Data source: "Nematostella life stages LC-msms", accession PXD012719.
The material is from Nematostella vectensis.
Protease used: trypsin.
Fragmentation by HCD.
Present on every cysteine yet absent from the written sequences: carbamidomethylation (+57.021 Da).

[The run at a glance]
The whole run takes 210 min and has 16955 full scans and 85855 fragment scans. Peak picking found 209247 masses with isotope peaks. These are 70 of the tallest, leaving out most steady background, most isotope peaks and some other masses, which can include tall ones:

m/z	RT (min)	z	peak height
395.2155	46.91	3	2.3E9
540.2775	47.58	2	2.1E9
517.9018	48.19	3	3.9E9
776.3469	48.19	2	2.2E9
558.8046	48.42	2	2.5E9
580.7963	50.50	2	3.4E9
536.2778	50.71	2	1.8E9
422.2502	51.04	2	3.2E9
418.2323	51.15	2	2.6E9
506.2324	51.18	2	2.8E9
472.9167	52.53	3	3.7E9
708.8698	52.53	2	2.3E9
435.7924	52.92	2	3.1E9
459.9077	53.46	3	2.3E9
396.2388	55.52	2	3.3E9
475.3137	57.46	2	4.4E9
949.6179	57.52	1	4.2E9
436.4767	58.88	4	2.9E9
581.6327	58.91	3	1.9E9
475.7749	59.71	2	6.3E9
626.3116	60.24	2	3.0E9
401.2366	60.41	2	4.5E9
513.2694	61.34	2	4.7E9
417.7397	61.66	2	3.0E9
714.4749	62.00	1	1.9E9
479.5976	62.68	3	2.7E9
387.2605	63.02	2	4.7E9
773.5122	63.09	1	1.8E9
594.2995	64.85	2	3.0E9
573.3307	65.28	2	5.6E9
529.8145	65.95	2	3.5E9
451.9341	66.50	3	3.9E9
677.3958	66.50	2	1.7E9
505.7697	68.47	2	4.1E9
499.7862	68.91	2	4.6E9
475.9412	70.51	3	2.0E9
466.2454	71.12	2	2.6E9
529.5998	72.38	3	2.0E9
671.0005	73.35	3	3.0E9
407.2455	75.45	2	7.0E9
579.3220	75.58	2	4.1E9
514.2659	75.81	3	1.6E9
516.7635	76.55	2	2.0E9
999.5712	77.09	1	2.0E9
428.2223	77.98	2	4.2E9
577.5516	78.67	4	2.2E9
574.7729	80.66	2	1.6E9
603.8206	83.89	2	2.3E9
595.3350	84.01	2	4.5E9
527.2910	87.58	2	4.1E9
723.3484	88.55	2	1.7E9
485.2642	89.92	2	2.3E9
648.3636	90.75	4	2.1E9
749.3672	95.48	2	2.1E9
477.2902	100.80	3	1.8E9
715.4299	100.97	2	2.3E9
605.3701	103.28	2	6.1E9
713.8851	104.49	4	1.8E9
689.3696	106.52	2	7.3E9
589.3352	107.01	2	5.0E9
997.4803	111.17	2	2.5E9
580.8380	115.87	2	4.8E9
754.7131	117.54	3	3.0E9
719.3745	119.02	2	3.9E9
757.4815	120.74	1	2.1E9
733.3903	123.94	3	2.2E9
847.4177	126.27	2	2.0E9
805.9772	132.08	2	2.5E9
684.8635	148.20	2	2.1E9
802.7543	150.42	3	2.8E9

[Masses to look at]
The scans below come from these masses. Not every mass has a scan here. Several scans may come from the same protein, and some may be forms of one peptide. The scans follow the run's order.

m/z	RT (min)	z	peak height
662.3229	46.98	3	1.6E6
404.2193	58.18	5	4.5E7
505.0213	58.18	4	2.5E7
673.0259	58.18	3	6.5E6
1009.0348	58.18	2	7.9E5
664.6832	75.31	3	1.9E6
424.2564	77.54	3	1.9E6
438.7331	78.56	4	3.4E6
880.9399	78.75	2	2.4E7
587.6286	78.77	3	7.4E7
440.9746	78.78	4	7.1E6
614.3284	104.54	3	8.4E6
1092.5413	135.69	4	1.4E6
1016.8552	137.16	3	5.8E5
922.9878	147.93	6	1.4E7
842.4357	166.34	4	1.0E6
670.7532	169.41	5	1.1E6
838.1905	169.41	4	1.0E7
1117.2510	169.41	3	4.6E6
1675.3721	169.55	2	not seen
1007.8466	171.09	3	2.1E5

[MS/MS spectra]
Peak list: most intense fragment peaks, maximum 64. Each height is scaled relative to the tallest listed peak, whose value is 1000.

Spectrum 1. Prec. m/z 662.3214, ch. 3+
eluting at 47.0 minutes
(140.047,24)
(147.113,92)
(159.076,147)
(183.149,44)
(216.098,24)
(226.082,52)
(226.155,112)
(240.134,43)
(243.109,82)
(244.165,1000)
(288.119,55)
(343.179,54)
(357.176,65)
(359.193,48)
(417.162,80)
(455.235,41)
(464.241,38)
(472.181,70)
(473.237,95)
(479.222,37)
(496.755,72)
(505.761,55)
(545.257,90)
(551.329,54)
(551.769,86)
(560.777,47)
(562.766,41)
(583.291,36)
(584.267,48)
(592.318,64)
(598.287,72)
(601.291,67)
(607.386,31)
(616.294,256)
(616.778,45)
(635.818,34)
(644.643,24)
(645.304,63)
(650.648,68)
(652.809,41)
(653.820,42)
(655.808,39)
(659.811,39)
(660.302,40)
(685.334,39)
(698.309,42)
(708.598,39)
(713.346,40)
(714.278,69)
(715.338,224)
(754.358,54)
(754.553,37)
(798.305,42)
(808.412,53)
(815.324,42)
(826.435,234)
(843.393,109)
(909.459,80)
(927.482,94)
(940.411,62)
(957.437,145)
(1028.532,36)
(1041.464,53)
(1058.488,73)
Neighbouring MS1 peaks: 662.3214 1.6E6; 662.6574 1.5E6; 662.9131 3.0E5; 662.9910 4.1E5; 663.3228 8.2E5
Peak labels:
147.113	y_1
244.165	y_2
359.193	y_3
473.237	y_4
601.291	y_5
715.338	y_6
843.393	y_7
957.437	y_8
479.222	y_8++
1058.488	y_9
685.334	y_12++
159.076	b_2
288.119	b_3
417.162	b_4
545.257	b_5
616.294	b_6
713.346	b_7
357.176	b_7++
826.435	b_8
927.482	b_9
464.241	b_9++
1028.532	b_10
635.818	b_12++
226.155	y_2-H2O
584.267	y_5-NH3
698.309	y_6-NH3
940.411	y_8-NH3
1041.464	y_9-NH3
598.287	b_6-H2O
808.412	b_8-H2O
909.459	b_9-H2O
455.235	b_9-H2O++
505.761	b_10-H2O++
216.098	int(TN)
243.109	int(NQ)
472.181	int(NQND)
Peptide matches:
  TGEEKAPLTTNQNQNDPK (99%)
Protein: Uncharacterized protein (NEMVEDRAFT_v1g247335, A7STM9)

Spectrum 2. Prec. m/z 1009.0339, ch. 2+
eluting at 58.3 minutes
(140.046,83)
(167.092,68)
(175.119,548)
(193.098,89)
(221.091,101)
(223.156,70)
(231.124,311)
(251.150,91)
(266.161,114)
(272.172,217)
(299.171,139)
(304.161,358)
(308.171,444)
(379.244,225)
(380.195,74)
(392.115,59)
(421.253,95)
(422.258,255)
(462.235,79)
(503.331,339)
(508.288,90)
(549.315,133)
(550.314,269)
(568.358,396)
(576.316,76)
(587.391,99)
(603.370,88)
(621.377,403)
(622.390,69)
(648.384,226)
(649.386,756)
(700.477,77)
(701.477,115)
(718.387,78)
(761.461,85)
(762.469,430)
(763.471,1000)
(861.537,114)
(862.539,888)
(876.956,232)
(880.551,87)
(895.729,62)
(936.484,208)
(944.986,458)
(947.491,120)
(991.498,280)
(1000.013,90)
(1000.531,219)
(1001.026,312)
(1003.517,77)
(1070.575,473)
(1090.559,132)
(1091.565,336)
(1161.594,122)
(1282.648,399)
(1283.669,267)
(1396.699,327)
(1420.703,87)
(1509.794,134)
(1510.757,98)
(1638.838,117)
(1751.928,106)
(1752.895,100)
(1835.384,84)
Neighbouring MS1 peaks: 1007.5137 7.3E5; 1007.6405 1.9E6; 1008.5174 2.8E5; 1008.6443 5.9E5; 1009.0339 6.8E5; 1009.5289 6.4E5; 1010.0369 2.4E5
Peak labels:
503.331	y_4
1070.575	y_9
1282.648	y_11
1396.699	y_12
1509.794	y_13
1638.838	y_14
1751.928	y_15
944.986	y_16++
266.161	b_2
379.244	b_3
508.288	b_4
621.377	b_5
947.491	b_8
936.484	y_16-NH3++
603.370	b_5-H2O
718.387	b_6-NH3
1000.531	parent-NH3++
380.195	int(HLE)
1001.026	parent-NH3++ 13C
Peptide matches:
  KHLEINPDHAIMDSLRK (99%)
Protein: Histidine kinase/HSP90-like ATPase domain-containing protein (NEMVEDRAFT_v1g178640, A7RJ66)

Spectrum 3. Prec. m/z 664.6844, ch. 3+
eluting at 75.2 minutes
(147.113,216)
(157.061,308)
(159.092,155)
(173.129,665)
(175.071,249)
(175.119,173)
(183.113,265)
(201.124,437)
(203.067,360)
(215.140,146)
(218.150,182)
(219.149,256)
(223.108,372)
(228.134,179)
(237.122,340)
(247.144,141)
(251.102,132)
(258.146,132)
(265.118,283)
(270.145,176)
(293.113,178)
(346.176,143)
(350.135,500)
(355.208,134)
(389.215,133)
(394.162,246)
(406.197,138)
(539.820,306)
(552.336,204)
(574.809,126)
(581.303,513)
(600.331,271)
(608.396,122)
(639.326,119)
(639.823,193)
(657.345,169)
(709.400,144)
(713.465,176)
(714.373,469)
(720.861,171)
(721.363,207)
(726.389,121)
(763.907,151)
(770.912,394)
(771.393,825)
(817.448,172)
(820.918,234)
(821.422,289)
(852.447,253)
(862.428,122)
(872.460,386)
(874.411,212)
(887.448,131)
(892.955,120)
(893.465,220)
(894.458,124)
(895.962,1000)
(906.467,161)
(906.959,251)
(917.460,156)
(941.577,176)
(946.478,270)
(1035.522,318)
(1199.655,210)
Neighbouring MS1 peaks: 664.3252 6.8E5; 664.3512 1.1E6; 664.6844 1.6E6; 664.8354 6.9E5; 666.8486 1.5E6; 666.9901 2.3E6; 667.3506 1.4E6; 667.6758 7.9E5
Peak labels:
147.113	y_1
389.215	y_3
1199.655	y_10
600.331	y_10++
714.373	y_12++
770.912	y_13++
852.447	y_14++
895.962	y_15++
946.478	y_16++
201.124	b_2
258.146	y_2-NH3
887.448	y_15-NH3++
183.113	b_2-H2O
270.145	b_3-H2O
173.129	a_2
Peptide matches:
  VTSYLNNPERPAFLNQK via the M+1 peak (99%)
Protein: Uncharacterized protein (NEMVEDRAFT_v1g237029, A7S8J3)

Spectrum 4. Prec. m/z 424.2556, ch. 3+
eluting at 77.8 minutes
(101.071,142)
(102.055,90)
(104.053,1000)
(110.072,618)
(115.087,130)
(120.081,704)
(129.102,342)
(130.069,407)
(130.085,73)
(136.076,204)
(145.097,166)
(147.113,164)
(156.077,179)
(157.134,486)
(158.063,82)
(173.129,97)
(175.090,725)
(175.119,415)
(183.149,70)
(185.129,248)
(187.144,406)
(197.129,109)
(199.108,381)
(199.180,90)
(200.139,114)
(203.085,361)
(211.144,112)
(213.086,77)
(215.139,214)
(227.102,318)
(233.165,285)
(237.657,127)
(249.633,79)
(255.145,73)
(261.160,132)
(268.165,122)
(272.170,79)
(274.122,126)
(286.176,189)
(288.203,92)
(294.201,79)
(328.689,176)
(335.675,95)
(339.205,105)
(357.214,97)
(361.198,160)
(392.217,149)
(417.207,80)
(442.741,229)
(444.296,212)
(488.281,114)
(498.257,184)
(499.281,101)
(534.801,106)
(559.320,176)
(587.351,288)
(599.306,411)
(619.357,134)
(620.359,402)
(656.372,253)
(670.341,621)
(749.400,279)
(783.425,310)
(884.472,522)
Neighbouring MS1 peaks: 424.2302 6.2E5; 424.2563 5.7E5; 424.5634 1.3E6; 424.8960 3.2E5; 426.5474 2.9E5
Peak labels:
175.119	y_1
288.203	y_2
444.296	y_4
559.320	y_5
656.372	y_6
328.689	y_6++
136.076	imm Y
Peptide matches:
  LKYPLPDGVLR (99%)
Protein: Uncharacterized protein (NEMVEDRAFT_v1g247335, A7STM9)

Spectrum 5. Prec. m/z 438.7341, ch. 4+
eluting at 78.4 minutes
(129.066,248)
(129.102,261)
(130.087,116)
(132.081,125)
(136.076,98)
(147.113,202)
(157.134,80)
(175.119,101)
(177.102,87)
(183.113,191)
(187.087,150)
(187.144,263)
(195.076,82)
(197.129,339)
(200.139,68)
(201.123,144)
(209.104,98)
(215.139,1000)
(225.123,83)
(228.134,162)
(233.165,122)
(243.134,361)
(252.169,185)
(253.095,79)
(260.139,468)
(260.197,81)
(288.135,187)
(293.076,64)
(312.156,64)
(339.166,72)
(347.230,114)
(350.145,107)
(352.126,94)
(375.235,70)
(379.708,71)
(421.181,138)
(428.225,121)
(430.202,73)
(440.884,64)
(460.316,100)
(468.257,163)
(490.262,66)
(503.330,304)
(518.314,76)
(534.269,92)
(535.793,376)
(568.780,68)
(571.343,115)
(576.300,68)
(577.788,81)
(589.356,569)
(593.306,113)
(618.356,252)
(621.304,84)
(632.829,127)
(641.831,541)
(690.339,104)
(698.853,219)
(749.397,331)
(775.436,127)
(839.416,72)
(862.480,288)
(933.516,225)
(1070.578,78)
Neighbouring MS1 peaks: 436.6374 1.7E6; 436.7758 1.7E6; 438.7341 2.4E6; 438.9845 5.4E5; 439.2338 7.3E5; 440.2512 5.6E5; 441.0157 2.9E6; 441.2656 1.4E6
Peak labels:
147.113	y_1
503.330	y_4
252.169	y_4++
618.356	y_5
749.397	y_6
862.480	y_7
933.516	y_8
1070.578	y_9
535.793	y_9++
593.306	y_10++
641.831	y_11++
428.225	y_11+++
698.853	y_12++
243.134	b_2
129.102	y_1-H2O
130.087	y_1-NH3
200.139	y_3-NH3++
632.829	y_11-H2O++
690.339	y_12-NH3++
225.123	b_2-H2O
215.139	a_2
183.113	int(SL-H2O)
201.123	int(SL)
209.104	int(HA)
228.134	int(IN)
253.095	int(DH)
350.145	int(PDH)
421.181	int(PDHA)
534.269	int(PDHAI)
Peptide matches:
  LEINPDHAIMDSLRK (99%)
Protein: Histidine kinase/HSP90-like ATPase domain-containing protein (NEMVEDRAFT_v1g178640, A7RJ66)

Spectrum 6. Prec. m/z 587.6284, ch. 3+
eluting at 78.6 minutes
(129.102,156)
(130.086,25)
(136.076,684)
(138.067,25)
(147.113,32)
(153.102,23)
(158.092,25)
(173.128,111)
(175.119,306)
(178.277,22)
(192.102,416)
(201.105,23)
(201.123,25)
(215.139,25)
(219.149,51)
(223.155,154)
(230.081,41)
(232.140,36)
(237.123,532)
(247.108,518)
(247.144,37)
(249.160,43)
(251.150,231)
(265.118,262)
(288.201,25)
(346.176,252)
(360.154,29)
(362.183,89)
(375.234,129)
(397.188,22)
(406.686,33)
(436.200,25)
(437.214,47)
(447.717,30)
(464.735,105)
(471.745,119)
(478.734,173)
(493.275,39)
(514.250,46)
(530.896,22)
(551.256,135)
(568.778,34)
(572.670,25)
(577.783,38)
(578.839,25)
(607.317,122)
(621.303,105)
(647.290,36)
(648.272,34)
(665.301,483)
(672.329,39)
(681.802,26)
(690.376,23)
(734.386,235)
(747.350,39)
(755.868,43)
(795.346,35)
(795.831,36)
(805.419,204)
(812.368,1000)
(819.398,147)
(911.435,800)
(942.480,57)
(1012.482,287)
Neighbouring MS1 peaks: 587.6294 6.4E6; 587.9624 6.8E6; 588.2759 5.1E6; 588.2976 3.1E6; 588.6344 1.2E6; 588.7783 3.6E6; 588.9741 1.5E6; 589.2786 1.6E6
Peak labels:
175.119	y_1
288.201	y_2
375.234	y_3
621.303	y_5
734.386	y_6
805.419	y_7
942.480	y_8
471.745	y_8++
577.783	y_10++
755.868	y_13++
251.150	b_2
493.275	b_4
247.144	b_4++
607.317	b_5
819.398	b_7
478.734	b_8++
514.250	b_9++
158.092	y_1-NH3
237.123	y_4-NH3++
568.778	y_10-H2O++
747.350	y_13-NH3++
362.183	b_3-H2O
223.155	a_2
437.214	int(DHAI)
Peptide matches:
  HLEINPDHAIMDSLR (99%)
Protein: Histidine kinase/HSP90-like ATPase domain-containing protein (NEMVEDRAFT_v1g178640, A7RJ66)

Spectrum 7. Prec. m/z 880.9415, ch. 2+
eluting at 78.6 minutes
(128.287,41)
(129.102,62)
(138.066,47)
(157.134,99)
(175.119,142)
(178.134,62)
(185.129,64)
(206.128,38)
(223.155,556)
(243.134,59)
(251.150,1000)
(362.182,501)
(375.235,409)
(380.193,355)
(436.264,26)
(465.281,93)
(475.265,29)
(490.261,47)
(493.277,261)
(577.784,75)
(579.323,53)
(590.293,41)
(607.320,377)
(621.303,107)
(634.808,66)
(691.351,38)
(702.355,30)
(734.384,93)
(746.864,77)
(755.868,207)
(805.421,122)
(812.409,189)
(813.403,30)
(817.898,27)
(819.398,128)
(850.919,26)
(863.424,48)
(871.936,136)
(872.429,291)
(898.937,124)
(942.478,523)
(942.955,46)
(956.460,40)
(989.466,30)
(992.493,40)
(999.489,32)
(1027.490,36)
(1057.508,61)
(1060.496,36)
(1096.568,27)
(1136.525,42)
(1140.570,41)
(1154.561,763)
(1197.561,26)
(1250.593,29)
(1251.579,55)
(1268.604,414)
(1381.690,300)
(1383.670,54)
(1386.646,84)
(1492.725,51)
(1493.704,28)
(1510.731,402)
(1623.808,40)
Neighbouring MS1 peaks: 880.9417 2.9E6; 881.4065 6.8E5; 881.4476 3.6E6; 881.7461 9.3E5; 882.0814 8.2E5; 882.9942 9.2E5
Same neutral mass as scan 6, at another charge and at about the same time. The peaks in common include that scan's y_1, y_3, y_5, y_6, y_7, y_8, y_10++ and y_13++.
Peak labels:
175.119	y_1
375.235	y_3
490.261	y_4
621.303	y_5
734.384	y_6
805.421	y_7
942.478	y_8
1057.508	y_9
1154.561	y_10
577.784	y_10++
1268.604	y_11
634.808	y_11++
1381.690	y_12
691.351	y_12++
1510.731	y_13
755.868	y_13++
1623.808	y_14
812.409	y_14++
251.150	b_2
380.193	b_3
493.277	b_4
607.320	b_5
819.398	b_7
956.460	b_8
1027.490	b_9
1140.570	b_10
1386.646	b_12
1250.593	y_11-H2O
1251.579	y_11-NH3
1492.725	y_13-H2O
1493.704	y_13-NH3
746.864	y_13-H2O++
362.182	b_3-H2O
475.265	b_4-H2O
590.293	b_5-NH3
223.155	a_2
465.281	a_4
579.323	a_5
871.936	parent-H2O++
872.429	parent-NH3++
157.134	int(AI-CO)
185.129	int(AI)
243.134	int(LE)
Peptide matches:
  HLEINPDHAIMDSLR (99%)
Protein: Histidine kinase/HSP90-like ATPase domain-containing protein (NEMVEDRAFT_v1g178640, A7RJ66)

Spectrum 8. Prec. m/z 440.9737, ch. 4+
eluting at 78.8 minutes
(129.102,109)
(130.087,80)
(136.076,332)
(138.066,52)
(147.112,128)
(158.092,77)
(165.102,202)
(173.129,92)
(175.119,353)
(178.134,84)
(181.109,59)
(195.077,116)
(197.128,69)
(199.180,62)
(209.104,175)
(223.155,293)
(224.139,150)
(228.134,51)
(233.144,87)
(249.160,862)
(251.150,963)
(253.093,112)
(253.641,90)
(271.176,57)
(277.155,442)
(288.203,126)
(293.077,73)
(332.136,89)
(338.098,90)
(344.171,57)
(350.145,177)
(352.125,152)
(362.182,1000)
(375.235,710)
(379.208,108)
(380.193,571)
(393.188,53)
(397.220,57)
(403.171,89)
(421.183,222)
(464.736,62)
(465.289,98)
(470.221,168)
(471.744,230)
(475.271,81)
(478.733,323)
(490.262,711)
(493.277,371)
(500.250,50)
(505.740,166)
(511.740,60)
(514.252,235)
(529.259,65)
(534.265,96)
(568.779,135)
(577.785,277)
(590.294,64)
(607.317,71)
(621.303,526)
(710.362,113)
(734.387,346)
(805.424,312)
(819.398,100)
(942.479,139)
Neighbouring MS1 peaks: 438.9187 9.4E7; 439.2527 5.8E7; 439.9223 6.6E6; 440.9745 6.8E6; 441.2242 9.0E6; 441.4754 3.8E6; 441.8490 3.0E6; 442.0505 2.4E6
The same neutral mass as scan 6, at another charge and at about the same time. Recurring here: scan 6's y_2, y_3, y_5, y_6, y_7, y_8, y_8++ and y_10++.
Peak labels:
175.119	y_1
288.203	y_2
375.235	y_3
490.262	y_4
621.303	y_5
734.387	y_6
805.424	y_7
942.479	y_8
471.744	y_8++
529.259	y_9++
577.785	y_10++
251.150	b_2
380.193	b_3
493.277	b_4
607.317	b_5
819.398	b_7
478.733	b_8++
514.252	b_9++
158.092	y_1-NH3
271.176	y_2-NH3
568.779	y_10-H2O++
362.182	b_3-H2O
475.271	b_4-H2O
590.294	b_5-NH3
470.221	b_8-NH3++
505.740	b_9-NH3++
223.155	a_2
181.109	int(HA-CO)
209.104	int(HA)
228.134	int(IN)
253.093	int(DH)
350.145	int(PDH)
421.183	int(PDHA)
534.265	int(PDHAI)
Peptide matches:
  HLEINPDHAIMDSLR (99%)
Protein: Histidine kinase/HSP90-like ATPase domain-containing protein (NEMVEDRAFT_v1g178640, A7RJ66)

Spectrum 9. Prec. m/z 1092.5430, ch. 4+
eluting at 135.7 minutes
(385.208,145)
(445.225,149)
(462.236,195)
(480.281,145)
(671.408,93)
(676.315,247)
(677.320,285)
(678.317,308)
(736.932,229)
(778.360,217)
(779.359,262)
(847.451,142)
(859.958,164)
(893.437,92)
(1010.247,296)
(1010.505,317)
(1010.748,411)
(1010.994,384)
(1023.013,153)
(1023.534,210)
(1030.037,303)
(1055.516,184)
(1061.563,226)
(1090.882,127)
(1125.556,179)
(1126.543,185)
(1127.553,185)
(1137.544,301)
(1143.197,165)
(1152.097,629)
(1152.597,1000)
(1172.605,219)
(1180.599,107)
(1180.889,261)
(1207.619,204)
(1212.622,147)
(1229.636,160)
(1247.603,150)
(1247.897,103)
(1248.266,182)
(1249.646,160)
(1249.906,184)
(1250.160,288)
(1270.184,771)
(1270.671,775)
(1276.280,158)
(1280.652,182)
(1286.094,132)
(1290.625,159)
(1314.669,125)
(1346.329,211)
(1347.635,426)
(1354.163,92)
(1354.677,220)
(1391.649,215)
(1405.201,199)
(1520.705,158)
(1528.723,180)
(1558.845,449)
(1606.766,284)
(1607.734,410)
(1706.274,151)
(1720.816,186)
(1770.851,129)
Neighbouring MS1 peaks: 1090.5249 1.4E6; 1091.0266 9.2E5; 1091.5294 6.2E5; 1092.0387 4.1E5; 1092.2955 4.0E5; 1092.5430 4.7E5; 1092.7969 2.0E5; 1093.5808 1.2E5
Peak labels:
1720.816	y_15
1030.037	y_18++
1152.097	y_20++
1280.652	y_22++
1354.163	y_23++
1276.280	y_33+++
1346.329	y_35+++
1207.619	y_21-NH3++
1152.597	y_20++ 13C
Peptide matches:
  LDVPLSSILQDEDMTFEQPFPLKDSGHNSTLTCQFILK via the M+3 peak (50%)
  something else (50%)
Protein: Uncharacterized protein (NEMVEDRAFT_v1g247335, A7STM9), if the peptide is right

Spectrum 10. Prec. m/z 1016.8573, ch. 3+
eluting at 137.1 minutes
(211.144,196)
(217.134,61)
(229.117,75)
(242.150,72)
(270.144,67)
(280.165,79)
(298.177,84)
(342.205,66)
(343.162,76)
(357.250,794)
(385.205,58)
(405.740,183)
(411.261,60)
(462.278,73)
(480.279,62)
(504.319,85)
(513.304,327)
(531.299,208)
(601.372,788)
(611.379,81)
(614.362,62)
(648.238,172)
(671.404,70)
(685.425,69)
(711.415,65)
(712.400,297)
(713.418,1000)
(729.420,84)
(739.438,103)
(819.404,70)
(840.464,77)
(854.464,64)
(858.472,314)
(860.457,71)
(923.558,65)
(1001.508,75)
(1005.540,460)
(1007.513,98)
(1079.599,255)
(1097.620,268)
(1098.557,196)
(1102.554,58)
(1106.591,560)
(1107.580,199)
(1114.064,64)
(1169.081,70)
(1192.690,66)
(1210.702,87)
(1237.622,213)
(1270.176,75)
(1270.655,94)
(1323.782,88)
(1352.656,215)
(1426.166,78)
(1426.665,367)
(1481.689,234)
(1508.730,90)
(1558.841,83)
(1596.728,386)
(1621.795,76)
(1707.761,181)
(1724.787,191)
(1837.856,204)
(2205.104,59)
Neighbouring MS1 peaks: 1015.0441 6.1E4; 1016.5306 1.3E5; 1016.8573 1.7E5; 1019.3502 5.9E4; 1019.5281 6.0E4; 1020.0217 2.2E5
Peak labels:
357.250	y_3
504.319	y_4
601.372	y_5
729.420	y_6
858.472	y_7
1005.540	y_8
1106.591	y_9
1237.622	y_10
1352.656	y_11
1481.689	y_12
1596.728	y_13
1724.787	y_14
1837.856	y_15
713.418	b_7
405.740	b_8++
923.558	b_9
462.278	b_9++
1097.620	b_11
1210.702	b_12
1323.782	b_13
712.400	y_6-NH3
840.464	y_7-H2O
1707.761	y_14-NH3
1079.599	b_11-H2O
1192.690	b_12-H2O
685.425	a_7
211.144	int(PL)
229.117	int(LD)
242.150	int(LQ)
280.165	int(PLS-H2O)
298.177	int(PLS)
385.205	int(PLSS)
611.379	int(PLSSIL)
Peptide matches:
  SIGKLDVPLSSILQDEDMTFEQPFPLK via the M+1 peak (99%)
Protein: Uncharacterized protein (NEMVEDRAFT_v1g247335, A7STM9)

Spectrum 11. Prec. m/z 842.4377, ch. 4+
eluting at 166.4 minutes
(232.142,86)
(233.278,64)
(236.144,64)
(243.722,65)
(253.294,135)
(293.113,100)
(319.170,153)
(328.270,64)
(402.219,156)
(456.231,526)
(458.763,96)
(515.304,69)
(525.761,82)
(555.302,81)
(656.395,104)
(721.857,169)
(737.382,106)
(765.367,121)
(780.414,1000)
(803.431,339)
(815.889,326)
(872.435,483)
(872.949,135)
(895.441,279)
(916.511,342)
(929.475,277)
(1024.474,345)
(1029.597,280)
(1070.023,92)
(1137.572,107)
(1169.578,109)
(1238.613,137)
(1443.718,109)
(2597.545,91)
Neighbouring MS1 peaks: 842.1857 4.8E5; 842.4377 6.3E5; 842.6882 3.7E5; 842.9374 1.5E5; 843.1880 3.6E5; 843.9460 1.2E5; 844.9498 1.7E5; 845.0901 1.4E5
Peak labels:
232.142	y_2
319.170	y_3
456.231	y_4
555.302	y_5
780.414	y_7
895.441	y_8
1024.474	y_9
1137.572	y_10
1238.613	y_11
721.857	y_13++
765.367	y_14++
815.889	y_15++
872.435	y_16++
656.395	b_6
803.431	b_7
402.219	b_7++
916.511	b_8
458.763	b_8++
1029.597	b_9
515.304	b_9++
293.113	int(YE)
Peptide matches:
  SLKDLVM[+15.9949]LLYETSLLTSGFTLEDPQVHSGR via the M+1 peak (99%)
Protein: Histidine kinase/HSP90-like ATPase domain-containing protein (NEMVEDRAFT_v1g178640, A7RJ66)

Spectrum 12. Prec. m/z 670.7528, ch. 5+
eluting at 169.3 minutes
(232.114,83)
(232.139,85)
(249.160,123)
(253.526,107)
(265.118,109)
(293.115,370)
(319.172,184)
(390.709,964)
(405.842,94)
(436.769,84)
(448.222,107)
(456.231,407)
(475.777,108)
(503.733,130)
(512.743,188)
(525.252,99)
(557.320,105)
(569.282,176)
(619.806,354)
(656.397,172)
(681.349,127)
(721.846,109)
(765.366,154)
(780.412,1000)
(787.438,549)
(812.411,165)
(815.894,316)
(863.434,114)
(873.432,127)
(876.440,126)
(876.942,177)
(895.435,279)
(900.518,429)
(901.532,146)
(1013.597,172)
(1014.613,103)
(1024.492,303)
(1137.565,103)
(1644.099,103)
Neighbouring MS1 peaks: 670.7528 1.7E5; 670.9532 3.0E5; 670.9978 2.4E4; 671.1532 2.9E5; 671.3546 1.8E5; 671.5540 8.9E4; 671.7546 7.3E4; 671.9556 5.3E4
Peak labels:
232.139	y_2
319.172	y_3
456.231	y_4
780.412	y_7
390.709	y_7++
895.435	y_8
448.222	y_8++
1024.492	y_9
512.743	y_9++
1137.565	y_10
569.282	y_10++
619.806	y_11++
721.846	y_13++
765.366	y_14++
815.894	y_15++
557.320	b_5
656.397	b_6
787.438	b_7
900.518	b_8
1013.597	b_9
503.733	y_9-H2O++
863.434	y_16-H2O++
265.118	int(YE-CO)
293.115	int(YE)
Peptide matches:
  SLKDLVMLLYETSLLTSGFTLEDPQVHSGR (99%)
Protein: Histidine kinase/HSP90-like ATPase domain-containing protein (NEMVEDRAFT_v1g178640, A7RJ66)

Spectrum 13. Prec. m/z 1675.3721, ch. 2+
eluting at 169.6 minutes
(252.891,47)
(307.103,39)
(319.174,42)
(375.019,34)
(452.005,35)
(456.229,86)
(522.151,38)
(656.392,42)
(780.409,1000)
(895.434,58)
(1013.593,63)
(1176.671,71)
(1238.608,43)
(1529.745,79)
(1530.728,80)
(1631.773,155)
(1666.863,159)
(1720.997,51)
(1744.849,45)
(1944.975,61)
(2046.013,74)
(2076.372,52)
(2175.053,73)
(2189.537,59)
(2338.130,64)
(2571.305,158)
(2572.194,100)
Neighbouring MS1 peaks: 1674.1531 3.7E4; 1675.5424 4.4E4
Same neutral mass as scan 12, at another charge and at about the same time. Recurring here: scan 12's b_6, b_9, y_3, y_4, y_7 and y_8.
Peak labels:
319.174	y_3
456.229	y_4
780.409	y_7
895.434	y_8
1238.608	y_11
1529.745	y_14
656.392	b_6
1013.593	b_9
1176.671	b_10
1666.863	parent-NH3++
Peptide matches:
  SLKDLVMLLYETSLLTSGFTLEDPQVHSGR (90%)
Protein: Histidine kinase/HSP90-like ATPase domain-containing protein (NEMVEDRAFT_v1g178640, A7RJ66)

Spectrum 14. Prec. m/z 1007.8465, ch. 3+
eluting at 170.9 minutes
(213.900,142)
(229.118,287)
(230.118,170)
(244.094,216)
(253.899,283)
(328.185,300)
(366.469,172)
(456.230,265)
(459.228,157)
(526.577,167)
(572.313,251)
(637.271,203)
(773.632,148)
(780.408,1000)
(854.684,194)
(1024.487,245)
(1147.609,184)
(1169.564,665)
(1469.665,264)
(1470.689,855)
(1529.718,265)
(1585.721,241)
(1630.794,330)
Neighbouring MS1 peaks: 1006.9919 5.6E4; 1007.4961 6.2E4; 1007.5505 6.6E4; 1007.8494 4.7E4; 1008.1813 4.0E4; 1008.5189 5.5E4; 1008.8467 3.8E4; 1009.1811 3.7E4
Compared with scan 12, the neutral mass is about 328.21 Da lighter. The peaks in common include that scan's y_4, y_7 and y_9. Shifted by that mass: that scan's b_6 to 328.185 (b_3 here), b_7 to 459.228 (b_4 here), b_8 to 572.313 (b_5 here).
Peak labels:
456.230	y_4
780.408	y_7
1024.487	y_9
1529.718	y_14
1630.794	y_15
229.118	b_2
328.185	b_3
459.228	b_4
572.313	b_5
Peptide matches:
  DLVMLLYETSLLTSGFTLEDPQVHSGR (90%)
Protein: Histidine kinase/HSP90-like ATPase domain-containing protein (NEMVEDRAFT_v1g178640, A7RJ66)

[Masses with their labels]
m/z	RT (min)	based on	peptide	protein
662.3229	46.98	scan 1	TGEEKAPLTTNQNQNDPK	Uncharacterized protein (A7STM9)
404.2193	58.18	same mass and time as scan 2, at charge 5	KHLEINPDHAIMDSLRK	Histidine kinase/HSP90-like ATPase domain-containing protein (A7RJ66)
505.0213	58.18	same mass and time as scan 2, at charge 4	KHLEINPDHAIMDSLRK	Histidine kinase/HSP90-like ATPase domain-containing protein (A7RJ66)
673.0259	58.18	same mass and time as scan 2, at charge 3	KHLEINPDHAIMDSLRK	Histidine kinase/HSP90-like ATPase domain-containing protein (A7RJ66)
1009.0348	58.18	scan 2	KHLEINPDHAIMDSLRK	Histidine kinase/HSP90-like ATPase domain-containing protein (A7RJ66)
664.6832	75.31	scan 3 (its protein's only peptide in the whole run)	VTSYLNNPERPAFLNQK via the M+1 peak	Uncharacterized protein (A7S8J3) (rests on one peptide)
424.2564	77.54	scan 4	LKYPLPDGVLR	Uncharacterized protein (A7STM9)
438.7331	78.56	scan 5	LEINPDHAIMDSLRK	Histidine kinase/HSP90-like ATPase domain-containing protein (A7RJ66)
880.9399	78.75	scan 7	HLEINPDHAIMDSLR	Histidine kinase/HSP90-like ATPase domain-containing protein (A7RJ66)
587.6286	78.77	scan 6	HLEINPDHAIMDSLR	Histidine kinase/HSP90-like ATPase domain-containing protein (A7RJ66)
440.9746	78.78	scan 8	HLEINPDHAIMDSLR	Histidine kinase/HSP90-like ATPase domain-containing protein (A7RJ66)
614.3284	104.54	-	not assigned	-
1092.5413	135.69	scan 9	LDVPLSSILQDEDMTFEQPFPLKDSGHNSTLTCQFILK via the M+3 peak (uncertain)	Uncharacterized protein (A7STM9), if the peptide is right
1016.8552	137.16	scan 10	SIGKLDVPLSSILQDEDMTFEQPFPLK via the M+1 peak	Uncharacterized protein (A7STM9)
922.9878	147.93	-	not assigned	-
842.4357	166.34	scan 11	SLKDLVM[+15.9949]LLYETSLLTSGFTLEDPQVHSGR via the M+1 peak	Histidine kinase/HSP90-like ATPase domain-containing protein (A7RJ66)
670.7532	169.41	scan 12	SLKDLVMLLYETSLLTSGFTLEDPQVHSGR	Histidine kinase/HSP90-like ATPase domain-containing protein (A7RJ66)
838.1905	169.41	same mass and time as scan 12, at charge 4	SLKDLVMLLYETSLLTSGFTLEDPQVHSGR	Histidine kinase/HSP90-like ATPase domain-containing protein (A7RJ66)
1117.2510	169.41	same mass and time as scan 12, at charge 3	SLKDLVMLLYETSLLTSGFTLEDPQVHSGR	Histidine kinase/HSP90-like ATPase domain-containing protein (A7RJ66)
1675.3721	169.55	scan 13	SLKDLVMLLYETSLLTSGFTLEDPQVHSGR	Histidine kinase/HSP90-like ATPase domain-containing protein (A7RJ66)
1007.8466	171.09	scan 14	DLVMLLYETSLLTSGFTLEDPQVHSGR	Histidine kinase/HSP90-like ATPase domain-containing protein (A7RJ66)

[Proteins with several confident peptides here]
- Scans 1, 4 and 10: 3 peptides of Uncharacterized protein (NEMVEDRAFT_v1g247335, A7STM9). These scans cover residues 12-29, 309-319 and 537-563 of its 762 residues. Scan 9 may belong here too.
- Scans 2, 5, 6, 7, 8, 11, 12, 13 and 14: 5 peptides of Histidine kinase/HSP90-like ATPase domain-containing protein (NEMVEDRAFT_v1g178640, A7RJ66). These scans cover residues 626-642 and 652-681 of its 727 residues.